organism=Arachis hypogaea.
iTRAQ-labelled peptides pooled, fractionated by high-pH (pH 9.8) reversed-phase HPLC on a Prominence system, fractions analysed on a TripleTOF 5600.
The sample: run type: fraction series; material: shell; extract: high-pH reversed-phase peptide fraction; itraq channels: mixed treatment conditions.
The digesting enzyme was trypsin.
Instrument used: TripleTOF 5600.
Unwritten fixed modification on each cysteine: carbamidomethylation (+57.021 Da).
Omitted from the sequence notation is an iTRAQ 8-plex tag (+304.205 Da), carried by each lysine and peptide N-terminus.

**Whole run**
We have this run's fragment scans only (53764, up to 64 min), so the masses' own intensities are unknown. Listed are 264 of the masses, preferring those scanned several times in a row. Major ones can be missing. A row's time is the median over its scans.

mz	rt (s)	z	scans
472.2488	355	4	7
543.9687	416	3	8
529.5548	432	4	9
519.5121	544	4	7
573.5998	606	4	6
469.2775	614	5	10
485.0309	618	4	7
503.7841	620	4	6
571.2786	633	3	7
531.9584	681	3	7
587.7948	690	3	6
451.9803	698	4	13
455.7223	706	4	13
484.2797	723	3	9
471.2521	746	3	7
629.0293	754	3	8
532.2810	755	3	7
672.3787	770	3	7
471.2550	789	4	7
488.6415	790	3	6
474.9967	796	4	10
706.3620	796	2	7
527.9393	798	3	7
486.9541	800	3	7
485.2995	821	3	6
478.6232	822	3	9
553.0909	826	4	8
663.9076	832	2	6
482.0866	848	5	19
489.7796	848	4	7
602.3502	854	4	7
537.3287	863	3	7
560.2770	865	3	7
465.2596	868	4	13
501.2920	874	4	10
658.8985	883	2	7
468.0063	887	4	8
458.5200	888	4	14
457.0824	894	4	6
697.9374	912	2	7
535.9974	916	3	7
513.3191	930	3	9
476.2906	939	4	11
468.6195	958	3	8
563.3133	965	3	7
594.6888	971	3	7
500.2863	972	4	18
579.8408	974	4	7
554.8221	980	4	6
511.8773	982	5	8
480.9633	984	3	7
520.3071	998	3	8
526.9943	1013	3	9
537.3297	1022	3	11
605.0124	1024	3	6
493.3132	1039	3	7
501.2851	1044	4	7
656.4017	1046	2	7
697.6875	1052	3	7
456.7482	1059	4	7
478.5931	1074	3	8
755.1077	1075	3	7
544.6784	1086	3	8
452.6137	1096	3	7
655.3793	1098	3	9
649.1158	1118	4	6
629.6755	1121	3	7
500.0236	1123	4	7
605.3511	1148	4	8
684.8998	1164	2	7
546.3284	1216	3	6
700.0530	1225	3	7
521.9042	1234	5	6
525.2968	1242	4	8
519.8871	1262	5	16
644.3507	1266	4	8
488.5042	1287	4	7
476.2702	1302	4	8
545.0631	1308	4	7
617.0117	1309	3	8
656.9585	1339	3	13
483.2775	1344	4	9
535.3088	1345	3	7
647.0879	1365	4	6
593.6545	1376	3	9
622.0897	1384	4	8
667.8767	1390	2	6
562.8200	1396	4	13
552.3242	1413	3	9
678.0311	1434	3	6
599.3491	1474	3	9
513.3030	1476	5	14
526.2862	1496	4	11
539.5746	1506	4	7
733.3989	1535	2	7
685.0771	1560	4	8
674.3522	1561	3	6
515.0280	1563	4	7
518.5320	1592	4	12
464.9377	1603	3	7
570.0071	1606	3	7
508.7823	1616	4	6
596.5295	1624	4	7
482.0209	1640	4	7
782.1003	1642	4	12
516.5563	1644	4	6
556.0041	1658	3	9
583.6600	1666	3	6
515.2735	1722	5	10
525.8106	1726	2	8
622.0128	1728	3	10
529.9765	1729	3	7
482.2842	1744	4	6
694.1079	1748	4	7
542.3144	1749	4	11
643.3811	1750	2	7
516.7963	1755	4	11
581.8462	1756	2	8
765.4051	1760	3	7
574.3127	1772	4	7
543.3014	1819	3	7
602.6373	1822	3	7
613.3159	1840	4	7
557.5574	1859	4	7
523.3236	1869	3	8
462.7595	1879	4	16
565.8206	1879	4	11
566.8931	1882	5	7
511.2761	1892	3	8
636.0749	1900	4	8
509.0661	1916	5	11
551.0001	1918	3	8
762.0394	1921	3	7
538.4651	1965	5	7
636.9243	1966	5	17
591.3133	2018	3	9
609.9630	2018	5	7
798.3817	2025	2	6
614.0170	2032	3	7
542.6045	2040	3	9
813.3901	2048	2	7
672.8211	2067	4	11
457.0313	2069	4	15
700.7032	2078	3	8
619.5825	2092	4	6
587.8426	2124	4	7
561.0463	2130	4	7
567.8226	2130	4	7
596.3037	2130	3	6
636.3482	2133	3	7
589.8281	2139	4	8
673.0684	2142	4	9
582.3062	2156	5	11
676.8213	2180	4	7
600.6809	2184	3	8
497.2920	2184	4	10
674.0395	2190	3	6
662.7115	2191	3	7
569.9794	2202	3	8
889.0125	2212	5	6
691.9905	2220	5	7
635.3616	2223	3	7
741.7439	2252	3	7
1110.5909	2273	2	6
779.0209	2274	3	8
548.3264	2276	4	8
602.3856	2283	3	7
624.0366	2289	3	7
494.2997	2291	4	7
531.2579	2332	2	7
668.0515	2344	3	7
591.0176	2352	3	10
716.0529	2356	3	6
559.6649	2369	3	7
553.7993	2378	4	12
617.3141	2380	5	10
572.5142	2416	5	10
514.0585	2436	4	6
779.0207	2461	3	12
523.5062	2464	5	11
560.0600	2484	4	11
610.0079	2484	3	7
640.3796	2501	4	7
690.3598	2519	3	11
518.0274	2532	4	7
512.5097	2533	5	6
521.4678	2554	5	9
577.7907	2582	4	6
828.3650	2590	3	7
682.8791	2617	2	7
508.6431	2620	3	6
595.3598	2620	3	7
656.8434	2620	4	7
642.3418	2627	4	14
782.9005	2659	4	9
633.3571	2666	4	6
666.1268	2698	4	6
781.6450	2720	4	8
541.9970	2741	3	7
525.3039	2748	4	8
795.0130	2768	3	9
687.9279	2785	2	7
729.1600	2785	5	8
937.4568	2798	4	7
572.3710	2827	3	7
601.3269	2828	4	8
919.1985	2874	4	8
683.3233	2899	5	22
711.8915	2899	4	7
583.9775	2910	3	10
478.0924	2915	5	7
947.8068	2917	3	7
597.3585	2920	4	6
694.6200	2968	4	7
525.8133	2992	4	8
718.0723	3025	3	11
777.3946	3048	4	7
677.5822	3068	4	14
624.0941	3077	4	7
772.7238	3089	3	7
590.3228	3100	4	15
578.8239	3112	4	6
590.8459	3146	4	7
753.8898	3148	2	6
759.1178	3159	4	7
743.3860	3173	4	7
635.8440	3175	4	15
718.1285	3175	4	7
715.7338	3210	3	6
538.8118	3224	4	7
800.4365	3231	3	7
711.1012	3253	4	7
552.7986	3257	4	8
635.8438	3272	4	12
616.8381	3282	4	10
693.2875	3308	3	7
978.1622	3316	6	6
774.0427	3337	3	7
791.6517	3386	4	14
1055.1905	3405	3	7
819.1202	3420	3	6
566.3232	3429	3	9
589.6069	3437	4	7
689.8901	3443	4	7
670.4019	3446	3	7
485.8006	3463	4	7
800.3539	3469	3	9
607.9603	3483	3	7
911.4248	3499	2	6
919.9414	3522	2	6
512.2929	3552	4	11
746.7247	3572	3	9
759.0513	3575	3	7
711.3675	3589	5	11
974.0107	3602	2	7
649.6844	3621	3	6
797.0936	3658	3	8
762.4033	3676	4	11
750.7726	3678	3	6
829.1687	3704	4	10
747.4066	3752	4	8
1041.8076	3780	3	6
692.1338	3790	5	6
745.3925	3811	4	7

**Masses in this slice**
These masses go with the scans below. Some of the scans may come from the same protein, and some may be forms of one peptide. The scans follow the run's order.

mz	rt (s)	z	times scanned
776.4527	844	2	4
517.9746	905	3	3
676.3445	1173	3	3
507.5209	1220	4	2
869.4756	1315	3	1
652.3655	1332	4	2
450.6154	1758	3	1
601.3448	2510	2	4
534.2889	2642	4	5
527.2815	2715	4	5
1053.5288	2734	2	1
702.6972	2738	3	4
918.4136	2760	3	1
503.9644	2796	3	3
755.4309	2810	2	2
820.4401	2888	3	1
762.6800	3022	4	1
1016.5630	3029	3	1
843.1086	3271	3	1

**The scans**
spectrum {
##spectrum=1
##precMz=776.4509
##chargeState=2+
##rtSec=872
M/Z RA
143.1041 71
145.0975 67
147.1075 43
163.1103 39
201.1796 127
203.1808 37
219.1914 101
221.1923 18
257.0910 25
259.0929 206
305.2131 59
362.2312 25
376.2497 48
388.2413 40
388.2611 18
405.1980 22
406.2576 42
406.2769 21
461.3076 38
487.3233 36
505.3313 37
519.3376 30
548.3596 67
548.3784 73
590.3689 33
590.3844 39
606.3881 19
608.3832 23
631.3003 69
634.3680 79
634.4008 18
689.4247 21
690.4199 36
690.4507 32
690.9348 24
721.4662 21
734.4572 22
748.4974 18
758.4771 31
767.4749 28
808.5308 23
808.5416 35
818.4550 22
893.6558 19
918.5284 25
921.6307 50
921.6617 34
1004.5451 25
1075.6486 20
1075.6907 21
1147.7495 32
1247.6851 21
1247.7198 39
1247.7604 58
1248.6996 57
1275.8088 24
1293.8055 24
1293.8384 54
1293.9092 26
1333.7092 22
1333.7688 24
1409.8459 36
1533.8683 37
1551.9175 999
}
Peak annotations: 548.3784 [y2] | 734.4572 [y3] | 918.5284 [y5] | 406.2576 [b1] | 505.3313 [b2] | 634.3680 [b3] | 818.4550 [b5] | 1004.5451 [b6] | 487.3233 [b2-H2O] | 606.3881 [a3] | 305.2131 [cleaved tag]
Peptide call: TVEPSWPK, 90%
Protein: oligopeptidase A (Ahy_A03g011221, A0A445DQ26)

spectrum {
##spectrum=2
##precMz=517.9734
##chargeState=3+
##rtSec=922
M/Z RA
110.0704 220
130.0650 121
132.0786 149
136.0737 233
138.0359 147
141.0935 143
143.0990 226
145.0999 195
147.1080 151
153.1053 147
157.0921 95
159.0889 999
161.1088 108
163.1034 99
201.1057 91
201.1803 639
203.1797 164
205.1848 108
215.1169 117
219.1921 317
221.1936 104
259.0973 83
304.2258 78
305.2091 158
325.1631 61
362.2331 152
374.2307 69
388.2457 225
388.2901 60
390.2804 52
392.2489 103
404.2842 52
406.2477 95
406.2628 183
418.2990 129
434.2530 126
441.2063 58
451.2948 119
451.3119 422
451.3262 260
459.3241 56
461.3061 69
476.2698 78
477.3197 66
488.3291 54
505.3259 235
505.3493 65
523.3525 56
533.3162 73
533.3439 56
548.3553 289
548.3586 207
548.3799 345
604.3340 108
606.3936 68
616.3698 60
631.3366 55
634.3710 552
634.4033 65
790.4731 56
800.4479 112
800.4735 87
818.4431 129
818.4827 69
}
The same neutral mass as scan 1, in a different charge state. Shared peaks include scan 1's b1, b2, b3, b5 and y2.
Peak annotations: 451.3119 [y1] | 548.3799 [y2] | 406.2628 [b1] | 505.3259 [b2] | 634.3710 [b3] | 818.4431 [b5] | 616.3698 [b3-H2O] | 800.4479 [b5-H2O] | 159.0889 [imm. W] | 305.2091 [cleaved tag]
Peptide call: TVEPSWPK, 99%
Protein: oligopeptidase A (Ahy_A03g011221, A0A445DQ26)

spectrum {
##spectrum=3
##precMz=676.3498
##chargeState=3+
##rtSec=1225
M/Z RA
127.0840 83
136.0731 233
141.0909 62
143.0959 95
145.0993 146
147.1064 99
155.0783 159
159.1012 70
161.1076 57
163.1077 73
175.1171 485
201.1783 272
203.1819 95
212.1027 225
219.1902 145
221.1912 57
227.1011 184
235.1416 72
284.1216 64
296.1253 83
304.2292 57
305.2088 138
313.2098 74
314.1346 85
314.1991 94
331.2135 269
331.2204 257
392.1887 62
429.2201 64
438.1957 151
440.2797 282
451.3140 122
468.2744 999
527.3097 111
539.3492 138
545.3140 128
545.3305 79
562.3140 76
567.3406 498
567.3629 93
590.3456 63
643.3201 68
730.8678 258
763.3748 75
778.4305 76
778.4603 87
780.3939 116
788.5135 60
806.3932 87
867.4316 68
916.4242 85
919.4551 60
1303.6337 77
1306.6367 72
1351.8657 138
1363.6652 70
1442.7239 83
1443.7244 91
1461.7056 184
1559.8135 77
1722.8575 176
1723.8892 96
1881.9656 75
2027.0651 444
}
Peak annotations: 175.1171 [y1] | 331.2204 [y2] | 545.3140 [y4] | 1306.6367 [y11] | 1363.6652 [y12] | 730.8678 [y13(2+)] | 780.3939 [y14(2+)] | 468.2744 [b1] | 567.3406 [b2] | 778.4305 [b5] | 313.2098 [y2-H2O] | 314.1991 [y2-NH3] | 429.2201 [y3-NH3] | 527.3097 [y4-H2O] | 643.3201 [y5-NH3] | 806.3932 [y6-NH3] | 919.4551 [y7-NH3] | 1442.7239 [y13-H2O] | 440.2797 [a1] | 539.3492 [a2] | 212.1027 [int. PGG] | 227.1011 [int. PE] | 284.1216 [int. GPE] | 296.1253 [int. PES-H2O] | 314.1346 [int. PES] | 438.1957 [int. PGGPE] | 136.0731 [imm. Y] | 1443.7244 [y13-H2O isotope]
Peptide call: YVPGGPESIYDVDRR, 99%
Protein: oligopeptidase A (Ahy_A03g011221, A0A445DQ26)

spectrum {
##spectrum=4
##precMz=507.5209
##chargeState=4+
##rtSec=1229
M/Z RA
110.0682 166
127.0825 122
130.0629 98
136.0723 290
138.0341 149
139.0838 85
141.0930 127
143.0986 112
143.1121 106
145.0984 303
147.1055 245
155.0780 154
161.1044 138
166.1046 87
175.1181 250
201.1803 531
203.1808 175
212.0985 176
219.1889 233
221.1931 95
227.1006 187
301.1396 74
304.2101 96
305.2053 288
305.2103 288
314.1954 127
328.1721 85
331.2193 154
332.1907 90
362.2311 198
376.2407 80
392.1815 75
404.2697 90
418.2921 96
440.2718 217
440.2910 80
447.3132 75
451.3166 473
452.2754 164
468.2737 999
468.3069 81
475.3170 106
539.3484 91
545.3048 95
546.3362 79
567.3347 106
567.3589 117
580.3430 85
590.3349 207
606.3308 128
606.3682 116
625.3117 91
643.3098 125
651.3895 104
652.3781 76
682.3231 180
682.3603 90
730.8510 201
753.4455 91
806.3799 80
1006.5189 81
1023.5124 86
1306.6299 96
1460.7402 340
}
Same neutral mass as scan 3, in a different charge state and at about the same time. The peaks in common include that scan's b1, b2, y1, y2, y4, y11 and y13(2+).
Peak annotations: 175.1181 [y1] | 331.2193 [y2] | 545.3048 [y4] | 1023.5124 [y8] | 625.3117 [y10(2+)] | 1306.6299 [y11] | 682.3231 [y12(2+)] | 1460.7402 [y13] | 730.8510 [y13(2+)] | 468.2737 [b1] | 567.3347 [b2] | 314.1954 [y2-NH3] | 643.3098 [y5-NH3] | 806.3799 [y6-NH3] | 440.2718 [a1] | 539.3484 [a2] | 392.1815 [int. IYD] | 136.0723 [imm. Y] | 305.2103 [cleaved tag]
Peptide call: YVPGGPESIYDVDRR, 99%
Protein: oligopeptidase A (Ahy_A03g011221, A0A445DQ26)

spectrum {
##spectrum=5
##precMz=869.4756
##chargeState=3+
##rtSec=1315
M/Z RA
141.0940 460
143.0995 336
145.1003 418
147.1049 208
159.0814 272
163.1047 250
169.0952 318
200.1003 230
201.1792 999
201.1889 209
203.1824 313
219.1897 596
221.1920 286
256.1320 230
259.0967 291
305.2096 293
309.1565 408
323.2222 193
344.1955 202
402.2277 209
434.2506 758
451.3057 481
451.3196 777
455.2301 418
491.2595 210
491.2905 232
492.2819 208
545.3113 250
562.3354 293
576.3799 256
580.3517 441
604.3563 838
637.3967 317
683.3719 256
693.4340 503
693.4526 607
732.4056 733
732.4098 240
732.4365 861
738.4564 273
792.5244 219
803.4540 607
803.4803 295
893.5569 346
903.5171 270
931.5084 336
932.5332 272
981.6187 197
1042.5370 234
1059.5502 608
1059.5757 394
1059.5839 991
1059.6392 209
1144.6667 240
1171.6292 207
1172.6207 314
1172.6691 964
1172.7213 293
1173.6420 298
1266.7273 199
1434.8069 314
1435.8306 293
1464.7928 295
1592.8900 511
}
Peak annotations: 451.3196 [y1] | 580.3517 [y2] | 693.4526 [y3] | 792.5244 [y4] | 893.5569 [y5] | 1266.7273 [y9] | 1434.8069 [y11] | 434.2506 [b1] | 604.3563 [b3] | 732.4098 [b4] | 803.4540 [b5] | 931.5084 [b6] | 1059.5757 [b7] | 1172.6691 [b8] | 1042.5370 [b7-NH3] | 903.5171 [a6] | 1144.6667 [a8] | 305.2096 [cleaved tag]
Peptide call: EGLQAQQIPASAQSTVLEK, 99%
Protein: IBB domain-containing protein (Ahy_A09g044801, A0A445BKU3)

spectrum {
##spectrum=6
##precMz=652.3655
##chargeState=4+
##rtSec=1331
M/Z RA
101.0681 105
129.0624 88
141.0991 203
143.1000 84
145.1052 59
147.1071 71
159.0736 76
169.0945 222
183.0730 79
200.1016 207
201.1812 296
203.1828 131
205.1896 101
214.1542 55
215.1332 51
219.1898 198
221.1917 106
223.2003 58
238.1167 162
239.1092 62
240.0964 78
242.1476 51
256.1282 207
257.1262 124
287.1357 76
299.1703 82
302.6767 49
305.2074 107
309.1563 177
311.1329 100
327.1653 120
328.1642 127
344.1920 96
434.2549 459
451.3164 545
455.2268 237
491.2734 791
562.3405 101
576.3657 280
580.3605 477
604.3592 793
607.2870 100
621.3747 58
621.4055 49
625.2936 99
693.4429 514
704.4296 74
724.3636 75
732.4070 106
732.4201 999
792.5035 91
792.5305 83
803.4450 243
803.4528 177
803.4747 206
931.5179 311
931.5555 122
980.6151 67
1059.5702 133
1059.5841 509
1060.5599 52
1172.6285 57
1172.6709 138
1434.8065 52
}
Same neutral mass as scan 5, at another charge and at about the same time. The peaks in common include scan 5's b4, b5, b6, b7, y1, y2, y3 and y11.
Peak annotations: 451.3164 [y1] | 580.3605 [y2] | 693.4429 [y3] | 792.5035 [y4] | 1434.8065 [y11] | 434.2549 [b1] | 491.2734 [b2] | 604.3592 [b3] | 732.4201 [b4] | 803.4528 [b5] | 931.5179 [b6] | 1059.5702 [b7] | 562.3405 [y2-H2O] | 576.3657 [a3] | 200.1016 [int. QA] | 214.1542 [int. LQ-CO] | 238.1167 [int. PAS-H2O] | 242.1476 [int. LQ] | 256.1282 [int. PAS] | 257.1262 [int. QQ] | 287.1357 [int. SAQ] | 299.1703 [int. GLQ] | 327.1653 [int. PASA] | 455.2268 [int. PASAQ]
Peptide call: EGLQAQQIPASAQSTVLEK, 99%
Protein: IBB domain-containing protein (Ahy_A09g044801, A0A445BKU3)

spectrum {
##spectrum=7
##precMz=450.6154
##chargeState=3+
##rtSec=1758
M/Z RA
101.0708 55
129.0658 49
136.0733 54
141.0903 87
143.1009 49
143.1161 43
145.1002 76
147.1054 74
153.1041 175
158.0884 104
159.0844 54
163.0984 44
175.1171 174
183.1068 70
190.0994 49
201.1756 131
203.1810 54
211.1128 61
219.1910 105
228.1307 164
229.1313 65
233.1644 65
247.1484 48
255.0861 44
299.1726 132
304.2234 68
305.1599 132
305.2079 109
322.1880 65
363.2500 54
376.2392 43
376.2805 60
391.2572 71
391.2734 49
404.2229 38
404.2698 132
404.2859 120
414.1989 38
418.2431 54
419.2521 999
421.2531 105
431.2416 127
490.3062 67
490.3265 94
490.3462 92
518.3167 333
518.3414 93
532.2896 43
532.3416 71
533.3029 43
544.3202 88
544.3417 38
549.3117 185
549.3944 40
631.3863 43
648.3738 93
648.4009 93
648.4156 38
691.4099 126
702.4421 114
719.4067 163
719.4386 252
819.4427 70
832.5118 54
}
Peak annotations: 175.1171 [y1] | 322.1880 [y2] | 421.2531 [y3] | 549.3117 [y4] | 648.3738 [y5] | 719.4067 [y6] | 832.5118 [y7] | 419.2521 [b1] | 518.3167 [b2] | 702.4421 [b4] | 158.0884 [y1-NH3] | 305.1599 [y2-NH3] | 404.2229 [y3-NH3] | 532.2896 [y4-NH3] | 391.2572 [a1] | 490.3265 [a2] | 228.1307 [int. VQ] | 101.0708 [imm. Q] | 305.2079 [cleaved tag] | 229.1313 [int. VQ isotope]
Peptide call: NVLAVQVFR, 99%
Protein: beta-galactosidase (Ahy_B08g090863, A0A444Y0S2)

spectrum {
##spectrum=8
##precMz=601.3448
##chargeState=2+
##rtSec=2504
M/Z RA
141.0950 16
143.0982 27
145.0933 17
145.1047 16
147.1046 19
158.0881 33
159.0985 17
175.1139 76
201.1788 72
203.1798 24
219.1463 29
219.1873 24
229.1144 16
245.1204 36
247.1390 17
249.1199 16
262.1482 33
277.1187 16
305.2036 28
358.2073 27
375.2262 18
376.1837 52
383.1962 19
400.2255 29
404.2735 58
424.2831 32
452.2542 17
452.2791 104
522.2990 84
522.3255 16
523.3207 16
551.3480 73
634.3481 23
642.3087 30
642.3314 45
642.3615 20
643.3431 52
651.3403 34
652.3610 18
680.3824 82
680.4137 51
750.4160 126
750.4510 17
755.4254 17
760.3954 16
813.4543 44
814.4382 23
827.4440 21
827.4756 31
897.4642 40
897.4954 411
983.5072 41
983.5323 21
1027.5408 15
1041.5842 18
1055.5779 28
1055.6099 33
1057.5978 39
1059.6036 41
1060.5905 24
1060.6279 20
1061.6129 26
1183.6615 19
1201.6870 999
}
Peak annotations: 262.1482 [y2] | 375.2262 [y3] | 522.2990 [y4] | 651.3403 [y5] | 750.4160 [y6] | 452.2791 [b1] | 551.3480 [b2] | 680.3824 [b3] | 827.4756 [b4] | 245.1204 [y2-NH3] | 358.2073 [y3-NH3] | 424.2831 [a1] | 1201.6870 [precursor]
Peptide call: FVEFLSR, 99%
Protein: IBB domain-containing protein (Ahy_A09g044801, A0A445BKU3)

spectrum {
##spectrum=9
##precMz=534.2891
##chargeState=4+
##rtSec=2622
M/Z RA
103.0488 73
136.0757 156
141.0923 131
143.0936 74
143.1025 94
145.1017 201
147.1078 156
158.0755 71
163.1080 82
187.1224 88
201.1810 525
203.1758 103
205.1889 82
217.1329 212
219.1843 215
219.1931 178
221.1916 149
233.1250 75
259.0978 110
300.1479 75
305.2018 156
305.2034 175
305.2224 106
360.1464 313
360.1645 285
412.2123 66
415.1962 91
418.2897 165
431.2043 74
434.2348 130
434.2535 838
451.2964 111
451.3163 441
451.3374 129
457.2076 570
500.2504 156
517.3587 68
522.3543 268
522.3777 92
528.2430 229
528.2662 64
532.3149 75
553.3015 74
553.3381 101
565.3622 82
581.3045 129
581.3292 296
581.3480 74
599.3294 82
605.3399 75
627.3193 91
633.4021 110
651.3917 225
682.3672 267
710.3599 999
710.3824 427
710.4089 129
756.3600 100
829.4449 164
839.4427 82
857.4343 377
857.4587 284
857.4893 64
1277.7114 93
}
Peak annotations: 451.3163 [y1] | 522.3543 [y2] | 651.3917 [y3] | 1277.7114 [y9] | 434.2535 [b1] | 581.3292 [b2] | 710.3599 [b3] | 857.4343 [b4] | 553.3381 [a2] | 682.3672 [a3] | 457.2076 [int. PPFD] | 528.2430 [int. PPFDA]
Peptide call: EFEFPPFDAVEAK, 99%
Protein: a variant or close relative of oligopeptidase A (Ahy_A03g011221, A0A445DQ26)

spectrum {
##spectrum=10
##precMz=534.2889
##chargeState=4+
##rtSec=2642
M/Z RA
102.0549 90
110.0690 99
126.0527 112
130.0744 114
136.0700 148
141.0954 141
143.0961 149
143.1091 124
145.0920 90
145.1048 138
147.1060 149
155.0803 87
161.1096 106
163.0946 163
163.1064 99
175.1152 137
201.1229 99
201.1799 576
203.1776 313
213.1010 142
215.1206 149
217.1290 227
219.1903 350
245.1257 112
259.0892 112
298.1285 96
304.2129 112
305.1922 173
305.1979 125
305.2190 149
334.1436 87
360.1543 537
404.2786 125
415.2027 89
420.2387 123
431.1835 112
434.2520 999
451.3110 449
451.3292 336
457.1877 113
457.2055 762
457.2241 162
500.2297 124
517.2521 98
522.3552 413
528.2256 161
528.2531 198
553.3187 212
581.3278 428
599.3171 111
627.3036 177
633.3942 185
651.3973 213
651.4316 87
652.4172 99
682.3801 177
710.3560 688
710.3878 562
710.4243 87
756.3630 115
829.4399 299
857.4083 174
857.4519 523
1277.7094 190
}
The same precursor as scan 9 and at about the same time. Recurring here: that scan's b1, b2, b3, y1, y2, y3 and y9.
Peak annotations: 451.3110 [y1] | 522.3552 [y2] | 651.3973 [y3] | 1277.7094 [y9] | 434.2520 [b1] | 581.3278 [b2] | 710.3560 [b3] | 633.3942 [y3-H2O] | 553.3187 [a2] | 682.3801 [a3] | 360.1543 [int. PFD] | 457.2055 [int. PPFD] | 102.0549 [imm. E]
Peptide call: EFEFPPFDAVEAK, 99%
Protein: a variant or close relative of oligopeptidase A (Ahy_A03g011221, A0A445DQ26)

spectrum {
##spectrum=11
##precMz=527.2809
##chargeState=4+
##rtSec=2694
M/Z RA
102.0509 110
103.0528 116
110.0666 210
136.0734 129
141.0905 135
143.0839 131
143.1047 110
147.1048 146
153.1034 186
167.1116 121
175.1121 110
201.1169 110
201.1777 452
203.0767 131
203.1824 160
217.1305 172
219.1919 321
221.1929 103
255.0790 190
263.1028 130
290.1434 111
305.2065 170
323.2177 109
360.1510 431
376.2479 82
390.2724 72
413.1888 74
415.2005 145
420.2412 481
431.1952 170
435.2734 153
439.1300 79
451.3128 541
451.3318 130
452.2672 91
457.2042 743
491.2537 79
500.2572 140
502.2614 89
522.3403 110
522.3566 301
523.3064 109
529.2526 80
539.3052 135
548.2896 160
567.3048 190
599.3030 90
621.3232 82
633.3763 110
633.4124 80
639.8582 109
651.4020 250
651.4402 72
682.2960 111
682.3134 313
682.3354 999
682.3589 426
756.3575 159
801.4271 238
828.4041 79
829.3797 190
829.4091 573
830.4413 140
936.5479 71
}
Peak annotations: 451.3128 [y1] | 522.3566 [y2] | 651.4020 [y3] | 936.5479 [y6] | 420.2412 [b1] | 567.3048 [b2] | 682.3354 [b3] | 829.4091 [b4] | 633.3763 [y3-H2O] | 539.3052 [a2] | 431.1952 [int. PFDA]
Peptide call: DFDFPPFDAVEAK, 99%
Protein: oligopeptidase A (Ahy_A03g011221, A0A445DQ26)

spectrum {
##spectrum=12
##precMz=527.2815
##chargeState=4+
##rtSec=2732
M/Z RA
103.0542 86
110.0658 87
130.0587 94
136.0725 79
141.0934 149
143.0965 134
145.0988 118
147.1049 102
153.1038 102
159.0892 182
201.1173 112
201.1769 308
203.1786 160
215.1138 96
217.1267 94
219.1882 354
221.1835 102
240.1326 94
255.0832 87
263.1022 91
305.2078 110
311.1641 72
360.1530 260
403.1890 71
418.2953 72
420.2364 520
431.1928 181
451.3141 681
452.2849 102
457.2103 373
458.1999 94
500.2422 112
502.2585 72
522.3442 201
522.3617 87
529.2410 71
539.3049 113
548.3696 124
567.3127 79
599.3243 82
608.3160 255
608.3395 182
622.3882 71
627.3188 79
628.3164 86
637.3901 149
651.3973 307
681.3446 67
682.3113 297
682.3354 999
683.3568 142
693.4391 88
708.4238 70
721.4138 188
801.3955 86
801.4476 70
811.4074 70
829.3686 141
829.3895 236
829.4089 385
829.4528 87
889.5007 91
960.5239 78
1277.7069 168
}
The same precursor as scan 11. Recurring here: scan 11's b1, b2, b3, b4, y1, y2 and y3.
Peak annotations: 451.3141 [y1] | 522.3617 [y2] | 651.3973 [y3] | 1277.7069 [y9] | 420.2364 [b1] | 567.3127 [b2] | 682.3354 [b3] | 829.4089 [b4] | 811.4074 [b4-H2O] | 539.3049 [a2] | 360.1530 [int. DFP] | 431.1928 [int. PFDA] | 457.2103 [int. DFPP] | 627.3188 [int. PPFDAV]
Peptide call: DFDFPPFDAVEAK, 99%
Protein: oligopeptidase A (Ahy_A03g011221, A0A445DQ26)

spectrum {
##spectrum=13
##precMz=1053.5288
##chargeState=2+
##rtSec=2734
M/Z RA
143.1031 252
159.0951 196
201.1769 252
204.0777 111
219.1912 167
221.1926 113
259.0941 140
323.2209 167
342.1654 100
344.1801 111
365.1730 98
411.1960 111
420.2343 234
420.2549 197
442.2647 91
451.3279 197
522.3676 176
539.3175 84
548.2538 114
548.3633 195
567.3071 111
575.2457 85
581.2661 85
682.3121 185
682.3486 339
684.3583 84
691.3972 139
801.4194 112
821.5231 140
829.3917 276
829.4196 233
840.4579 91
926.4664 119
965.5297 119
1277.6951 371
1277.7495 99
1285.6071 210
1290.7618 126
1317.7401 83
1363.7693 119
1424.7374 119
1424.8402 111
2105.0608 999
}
Same neutral mass as scan 11, at another charge. The peaks in common include scan 11's b1, b2, b3 and b4.
Peak annotations: 1277.6951 [y9] | 420.2343 [b1] | 567.3071 [b2] | 682.3486 [b3] | 829.3917 [b4] | 926.4664 [b5] | 1285.6071 [b8] | 539.3175 [a2]
Peptide call: DFDFPPFDAVEAK, 95%
Protein: oligopeptidase A (Ahy_A03g011221, A0A445DQ26)

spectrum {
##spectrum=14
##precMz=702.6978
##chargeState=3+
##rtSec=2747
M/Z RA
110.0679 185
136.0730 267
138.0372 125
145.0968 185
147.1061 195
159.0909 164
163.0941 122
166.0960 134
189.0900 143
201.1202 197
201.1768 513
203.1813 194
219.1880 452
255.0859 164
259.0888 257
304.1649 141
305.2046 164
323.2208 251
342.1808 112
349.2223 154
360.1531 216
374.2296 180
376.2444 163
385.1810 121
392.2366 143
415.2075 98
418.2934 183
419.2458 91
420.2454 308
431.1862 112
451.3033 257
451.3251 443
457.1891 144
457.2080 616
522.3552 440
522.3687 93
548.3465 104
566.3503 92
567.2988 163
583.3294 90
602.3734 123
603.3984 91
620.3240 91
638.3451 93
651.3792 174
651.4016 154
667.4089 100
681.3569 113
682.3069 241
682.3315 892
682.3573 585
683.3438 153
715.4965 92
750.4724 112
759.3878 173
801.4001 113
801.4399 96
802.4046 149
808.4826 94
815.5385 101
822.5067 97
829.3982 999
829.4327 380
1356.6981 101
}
Same neutral mass as scan 11, in a different charge state. The peaks in common include scan 11's b1, b2, b3, b4, y2 and y3.
Peak annotations: 451.3251 [y1] | 522.3552 [y2] | 651.4016 [y3] | 750.4724 [y4] | 420.2454 [b1] | 567.2988 [b2] | 682.3315 [b3] | 829.3982 [b4] | 342.1808 [int. FPP] | 457.2080 [int. DFPP]
Peptide call: DFDFPPFDAVEAK, 99%
Protein: oligopeptidase A (Ahy_A03g011221, A0A445DQ26)

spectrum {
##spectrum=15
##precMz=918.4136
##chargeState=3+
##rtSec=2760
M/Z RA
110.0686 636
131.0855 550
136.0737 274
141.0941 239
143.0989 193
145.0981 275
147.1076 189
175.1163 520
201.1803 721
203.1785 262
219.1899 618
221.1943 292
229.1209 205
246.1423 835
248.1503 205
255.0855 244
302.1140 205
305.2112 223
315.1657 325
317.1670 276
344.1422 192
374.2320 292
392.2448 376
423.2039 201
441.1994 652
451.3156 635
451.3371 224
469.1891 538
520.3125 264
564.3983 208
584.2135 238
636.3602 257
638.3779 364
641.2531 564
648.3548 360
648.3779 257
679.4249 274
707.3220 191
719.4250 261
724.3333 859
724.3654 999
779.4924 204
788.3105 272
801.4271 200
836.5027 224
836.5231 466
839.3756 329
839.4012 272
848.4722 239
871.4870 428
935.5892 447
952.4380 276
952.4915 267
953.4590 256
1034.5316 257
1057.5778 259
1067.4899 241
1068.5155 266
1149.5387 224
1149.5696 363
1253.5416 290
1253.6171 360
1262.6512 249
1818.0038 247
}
Peak annotations: 175.1163 [y1] | 724.3333 [y5] | 839.3756 [y6] | 952.4380 [y7] | 1067.4899 [y8] | 1253.5416 [y9] | 392.2448 [b1] | 520.3125 [b2] | 648.3548 [b4] | 1149.5387 [b9] | 707.3220 [y5-NH3] | 344.1422 [int. DDL] | 110.0686 [imm. H] | 305.2112 [cleaved tag]
Peptide call: SQGAAEADDLTHWDIN[Deamidated]FWSER, 98%
Protein: oligopeptidase A (Ahy_A03g011221, A0A445DQ26)

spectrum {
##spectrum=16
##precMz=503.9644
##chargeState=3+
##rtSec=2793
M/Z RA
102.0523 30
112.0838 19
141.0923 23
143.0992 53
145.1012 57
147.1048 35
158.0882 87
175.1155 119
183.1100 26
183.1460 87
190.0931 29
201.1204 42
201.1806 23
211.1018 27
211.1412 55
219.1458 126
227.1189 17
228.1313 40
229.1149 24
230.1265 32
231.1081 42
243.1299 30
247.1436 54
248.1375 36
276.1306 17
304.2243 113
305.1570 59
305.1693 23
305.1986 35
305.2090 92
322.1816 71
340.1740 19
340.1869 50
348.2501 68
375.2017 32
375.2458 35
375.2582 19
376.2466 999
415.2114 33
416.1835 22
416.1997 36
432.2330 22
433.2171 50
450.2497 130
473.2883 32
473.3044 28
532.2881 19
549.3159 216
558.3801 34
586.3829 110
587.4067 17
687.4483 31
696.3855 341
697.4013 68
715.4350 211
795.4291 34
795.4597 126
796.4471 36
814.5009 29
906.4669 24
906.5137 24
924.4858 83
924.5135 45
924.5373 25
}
Peak annotations: 175.1155 [y1] | 322.1816 [y2] | 450.2497 [y3] | 549.3159 [y4] | 696.3855 [y5] | 795.4597 [y6] | 924.4858 [y7] | 376.2466 [b1] | 473.3044 [b2] | 586.3829 [b3] | 715.4350 [b4] | 814.5009 [b5] | 305.1570 [y2-NH3] | 433.2171 [y3-NH3] | 532.2881 [y4-NH3] | 340.1869 [y5-NH3(2+)] | 906.4669 [y7-H2O] | 348.2501 [a1] | 247.1436 [int. VF] | 375.2017 [int. FVQ]
Peptide call: APLEVFVQFR, 99%
Protein: oligopeptidase A (Ahy_A03g011221, A0A445DQ26)

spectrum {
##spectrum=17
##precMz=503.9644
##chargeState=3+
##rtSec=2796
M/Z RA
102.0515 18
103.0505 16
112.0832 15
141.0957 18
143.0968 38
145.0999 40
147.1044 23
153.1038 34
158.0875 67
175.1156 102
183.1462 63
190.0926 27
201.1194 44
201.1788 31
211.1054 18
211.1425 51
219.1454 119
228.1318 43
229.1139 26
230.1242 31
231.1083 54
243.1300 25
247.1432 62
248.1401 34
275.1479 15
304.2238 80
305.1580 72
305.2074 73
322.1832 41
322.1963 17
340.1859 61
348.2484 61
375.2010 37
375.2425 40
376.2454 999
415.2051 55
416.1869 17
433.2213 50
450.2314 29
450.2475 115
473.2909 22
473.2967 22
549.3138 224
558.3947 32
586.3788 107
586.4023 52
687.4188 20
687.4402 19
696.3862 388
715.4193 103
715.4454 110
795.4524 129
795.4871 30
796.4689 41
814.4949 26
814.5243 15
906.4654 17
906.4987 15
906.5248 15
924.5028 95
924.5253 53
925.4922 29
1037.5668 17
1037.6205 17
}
Same precursor as scan 16 and at about the same time. The peaks in common include scan 16's b5, y1, y2, y3, y4, y5, y6 and y7.
Peak annotations: 175.1156 [y1] | 322.1832 [y2] | 450.2475 [y3] | 549.3138 [y4] | 696.3862 [y5] | 795.4524 [y6] | 924.5028 [y7] | 1037.5668 [y8] | 376.2454 [b1] | 473.2967 [b2] | 586.3788 [b3] | 715.4193 [b4] | 814.4949 [b5] | 305.1580 [y2-NH3] | 433.2213 [y3-NH3] | 340.1859 [y5-NH3(2+)] | 906.4987 [y7-H2O] | 796.4689 [b5-H2O] | 348.2484 [a1] | 558.3947 [a3] | 183.1462 [int. PL-CO] | 201.1194 [int. EV-CO] | 211.1054 [int. EV-H2O] | 211.1425 [int. PL] | 219.1454 [int. VF-CO] | 228.1318 [int. VQ] | 229.1139 [int. EV] | 243.1300 [int. LE] | 247.1432 [int. VF] | 375.2010 [int. FVQ] | 305.2074 [cleaved tag]
Peptide call: APLEVFVQFR, 99%
Protein: oligopeptidase A (Ahy_A03g011221, A0A445DQ26)

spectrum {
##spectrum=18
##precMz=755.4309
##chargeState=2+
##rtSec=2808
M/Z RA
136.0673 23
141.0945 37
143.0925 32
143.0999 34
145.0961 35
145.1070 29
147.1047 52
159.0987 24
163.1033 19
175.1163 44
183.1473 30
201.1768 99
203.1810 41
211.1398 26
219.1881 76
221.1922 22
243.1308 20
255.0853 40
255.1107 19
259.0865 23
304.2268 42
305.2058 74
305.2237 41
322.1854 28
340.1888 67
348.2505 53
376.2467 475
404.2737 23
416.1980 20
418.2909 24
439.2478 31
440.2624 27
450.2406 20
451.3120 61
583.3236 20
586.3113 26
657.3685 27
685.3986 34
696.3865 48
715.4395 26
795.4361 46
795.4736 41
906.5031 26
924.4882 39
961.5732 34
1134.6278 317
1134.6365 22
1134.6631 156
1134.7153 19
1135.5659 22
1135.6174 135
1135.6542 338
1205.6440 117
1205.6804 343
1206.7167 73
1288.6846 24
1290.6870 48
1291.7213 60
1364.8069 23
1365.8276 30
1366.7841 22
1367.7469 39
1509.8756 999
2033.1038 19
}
Same neutral mass as scan 16, at another charge and at about the same time. Shared peaks include scan 16's b1, b4, y1, y2, y3, y5 and y7.
Peak annotations: 175.1163 [y1] | 322.1854 [y2] | 450.2406 [y3] | 696.3865 [y5] | 795.4361 [y6] | 924.4882 [y7] | 1134.6278 [y9] | 376.2467 [b1] | 715.4395 [b4] | 961.5732 [b6] | 348.2505 [a1]
Peptide call: APLEVFVQFR, 99%
Protein: oligopeptidase A (Ahy_A03g011221, A0A445DQ26)

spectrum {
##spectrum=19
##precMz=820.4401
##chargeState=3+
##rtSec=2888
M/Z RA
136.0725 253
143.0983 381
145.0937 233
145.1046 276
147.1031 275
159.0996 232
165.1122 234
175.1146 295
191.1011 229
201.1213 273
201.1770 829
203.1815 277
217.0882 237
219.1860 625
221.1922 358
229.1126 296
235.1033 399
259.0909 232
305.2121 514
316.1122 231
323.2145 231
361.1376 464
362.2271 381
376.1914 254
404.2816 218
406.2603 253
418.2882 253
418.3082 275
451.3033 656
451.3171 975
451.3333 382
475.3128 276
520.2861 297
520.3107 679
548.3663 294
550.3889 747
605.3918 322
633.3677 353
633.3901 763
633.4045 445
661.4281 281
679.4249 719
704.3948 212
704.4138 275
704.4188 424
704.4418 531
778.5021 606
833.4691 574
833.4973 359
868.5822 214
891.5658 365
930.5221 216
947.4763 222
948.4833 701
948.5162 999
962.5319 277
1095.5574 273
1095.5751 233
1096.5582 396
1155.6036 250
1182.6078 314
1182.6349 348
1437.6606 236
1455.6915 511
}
Peak annotations: 451.3171 [y1] | 550.3889 [y2] | 679.4249 [y3] | 778.5021 [y4] | 891.5658 [y5] | 406.2603 [b1] | 520.3107 [b2] | 633.3901 [b3] | 704.4188 [b4] | 833.4691 [b5] | 948.4833 [b6] | 1095.5574 [b7] | 1182.6078 [b8] | 1455.6915 [b11] | 661.4281 [y3-H2O] | 1437.6606 [b11-H2O] | 605.3918 [a3] | 316.1122 [int. AED] | 361.1376 [int. SSAD] | 305.2121 [cleaved tag]
Peptide call: TNIAEDFSSADILVEVK, 99%
Protein: beta-galactosidase (Ahy_B08g090863, A0A444Y0S2)

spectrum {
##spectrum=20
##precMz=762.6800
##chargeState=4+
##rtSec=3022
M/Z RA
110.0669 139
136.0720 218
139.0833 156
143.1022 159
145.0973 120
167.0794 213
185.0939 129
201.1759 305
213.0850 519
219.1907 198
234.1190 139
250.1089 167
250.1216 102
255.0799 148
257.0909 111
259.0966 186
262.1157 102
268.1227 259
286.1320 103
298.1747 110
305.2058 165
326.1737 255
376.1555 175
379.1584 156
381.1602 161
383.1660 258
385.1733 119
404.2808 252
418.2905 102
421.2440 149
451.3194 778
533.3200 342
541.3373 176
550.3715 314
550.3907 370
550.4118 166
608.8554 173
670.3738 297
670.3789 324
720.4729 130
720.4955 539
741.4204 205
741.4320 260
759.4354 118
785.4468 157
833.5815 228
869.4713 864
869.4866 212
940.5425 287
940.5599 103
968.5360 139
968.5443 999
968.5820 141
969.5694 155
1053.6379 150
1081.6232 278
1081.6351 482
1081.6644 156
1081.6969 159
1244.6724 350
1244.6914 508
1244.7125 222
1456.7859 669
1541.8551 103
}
Peak annotations: 451.3194 [y1] | 550.3907 [y2] | 720.4955 [y4] | 833.5815 [y5] | 404.2808 [b1] | 533.3200 [b2] | 670.3789 [b3] | 741.4204 [b4] | 869.4713 [b5] | 968.5443 [b6] | 1081.6351 [b7] | 1244.6914 [b8] | 1456.7859 [b10] | 785.4468 [b11(2+)] | 1081.6232 [y17-NH3(2+)] | 968.5360 [b15-H2O(2+)] | 940.5599 [a6] | 1053.6379 [a7] | 185.0939 [int. PS] | 298.1747 [int. IPS] | 326.1737 [int. PDI]
Peptide call: VEHAQVLYPDIPSTVNFLGIVK, 99%
Protein: protein disulfide-isomerase (Ahy_A07g037335, A0A444Y916)

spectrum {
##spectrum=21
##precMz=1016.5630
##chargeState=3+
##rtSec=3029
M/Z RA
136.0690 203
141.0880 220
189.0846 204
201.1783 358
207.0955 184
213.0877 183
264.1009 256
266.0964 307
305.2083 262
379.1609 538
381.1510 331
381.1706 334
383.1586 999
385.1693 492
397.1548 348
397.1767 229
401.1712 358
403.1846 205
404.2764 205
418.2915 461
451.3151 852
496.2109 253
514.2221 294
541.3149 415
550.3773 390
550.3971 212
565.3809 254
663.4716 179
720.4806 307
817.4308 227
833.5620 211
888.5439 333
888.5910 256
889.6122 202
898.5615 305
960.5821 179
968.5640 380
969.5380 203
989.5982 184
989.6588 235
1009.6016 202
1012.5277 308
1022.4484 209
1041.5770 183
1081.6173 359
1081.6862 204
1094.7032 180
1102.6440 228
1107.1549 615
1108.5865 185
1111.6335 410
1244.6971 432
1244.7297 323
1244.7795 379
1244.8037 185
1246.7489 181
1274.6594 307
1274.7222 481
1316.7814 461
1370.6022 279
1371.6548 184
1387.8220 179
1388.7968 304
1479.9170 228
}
Same neutral mass as scan 20, at another charge and at about the same time. Recurring here: scan 20's b1, b6, b7, b8, y1, y2, y4 and y5.
Peak annotations: 451.3151 [y1] | 550.3773 [y2] | 663.4716 [y3] | 720.4806 [y4] | 833.5620 [y5] | 1094.7032 [y7] | 404.2764 [b1] | 968.5640 [b6] | 1081.6173 [b7] | 541.3149 [b7(2+)] | 1244.6971 [b8] | 305.2083 [cleaved tag]
Peptide call: VEHAQVLYPDIPSTVNFLGIVK, 90%
Protein: protein disulfide-isomerase (Ahy_A07g037335, A0A444Y916)

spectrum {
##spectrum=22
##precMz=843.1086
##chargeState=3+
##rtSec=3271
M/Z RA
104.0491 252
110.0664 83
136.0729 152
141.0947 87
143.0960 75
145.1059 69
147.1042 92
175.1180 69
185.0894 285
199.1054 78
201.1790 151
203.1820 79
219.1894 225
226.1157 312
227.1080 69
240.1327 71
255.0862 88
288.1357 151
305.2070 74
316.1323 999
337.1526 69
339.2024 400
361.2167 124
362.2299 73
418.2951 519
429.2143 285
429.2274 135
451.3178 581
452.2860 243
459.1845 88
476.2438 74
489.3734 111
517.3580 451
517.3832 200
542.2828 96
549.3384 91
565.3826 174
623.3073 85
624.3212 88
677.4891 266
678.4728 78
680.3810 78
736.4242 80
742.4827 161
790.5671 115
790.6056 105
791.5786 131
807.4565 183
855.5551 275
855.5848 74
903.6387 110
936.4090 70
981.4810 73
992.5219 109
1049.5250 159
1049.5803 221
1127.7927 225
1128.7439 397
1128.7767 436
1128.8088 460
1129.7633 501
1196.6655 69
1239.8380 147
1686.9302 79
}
Peak annotations: 175.1180 [y1] | 361.2167 [y3] | 476.2438 [y4] | 623.3073 [y5] | 992.5219 [y9] | 1049.5250 [y10] | 418.2951 [b1] | 517.3580 [b2] | 742.4827 [b4] | 855.5551 [b5] | 489.3734 [a2] | 136.0729 [imm. Y]
Peptide call: LVPQLPESYFGNAAIFDSVR, 99%
Protein: Acetyltransferase (Ahy_A01g003642, A0A445ETV0)

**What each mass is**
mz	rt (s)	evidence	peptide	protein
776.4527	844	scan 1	TVEPSWPK	oligopeptidase A (A0A445DQ26)
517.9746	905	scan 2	TVEPSWPK	oligopeptidase A (A0A445DQ26)
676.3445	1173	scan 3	YVPGGPESIYDVDRR	oligopeptidase A (A0A445DQ26)
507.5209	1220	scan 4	YVPGGPESIYDVDRR	oligopeptidase A (A0A445DQ26)
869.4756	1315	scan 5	EGLQAQQIPASAQSTVLEK	IBB domain-containing protein (A0A445BKU3)
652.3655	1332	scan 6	EGLQAQQIPASAQSTVLEK	IBB domain-containing protein (A0A445BKU3)
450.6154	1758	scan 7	NVLAVQVFR	beta-galactosidase (A0A444Y0S2)
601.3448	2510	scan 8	FVEFLSR	IBB domain-containing protein (A0A445BKU3)
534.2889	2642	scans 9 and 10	EFEFPPFDAVEAK	a variant or close relative of oligopeptidase A (A0A445DQ26)
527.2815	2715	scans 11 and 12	DFDFPPFDAVEAK	oligopeptidase A (A0A445DQ26)
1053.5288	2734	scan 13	DFDFPPFDAVEAK	oligopeptidase A (A0A445DQ26)
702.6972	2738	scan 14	DFDFPPFDAVEAK	oligopeptidase A (A0A445DQ26)
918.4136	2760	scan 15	SQGAAEADDLTHWDIN[Deamidated]FWSER	oligopeptidase A (A0A445DQ26)
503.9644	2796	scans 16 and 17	APLEVFVQFR	oligopeptidase A (A0A445DQ26)
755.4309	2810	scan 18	APLEVFVQFR	oligopeptidase A (A0A445DQ26)
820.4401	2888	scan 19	TNIAEDFSSADILVEVK	beta-galactosidase (A0A444Y0S2)
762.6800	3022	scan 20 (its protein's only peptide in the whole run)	VEHAQVLYPDIPSTVNFLGIVK	protein disulfide-isomerase (A0A444Y916) (rests on one peptide)
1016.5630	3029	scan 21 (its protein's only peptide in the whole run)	VEHAQVLYPDIPSTVNFLGIVK	protein disulfide-isomerase (A0A444Y916) (rests on one peptide)
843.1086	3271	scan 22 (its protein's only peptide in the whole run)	LVPQLPESYFGNAAIFDSVR	Acetyltransferase (A0A445ETV0) (rests on one peptide)

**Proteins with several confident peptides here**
- Scans 1, 2, 3, 4, 9, 10, 11, 12, 13, 14, 15, 16, 17 and 18: 6 peptides of oligopeptidase A (Ahy_A03g011221, A0A445DQ26) or of its close relatives.
- Scans 5, 6 and 8: 2 peptides of IBB domain-containing protein (Ahy_A09g044801, A0A445BKU3). These scans cover residues 53-71 and 122-128 of its 1183 residues.
- Scans 7 and 19: 2 peptides of beta-galactosidase (Ahy_B08g090863, A0A444Y0S2). These scans cover residues 229-237 and 276-292 of its 1112 residues.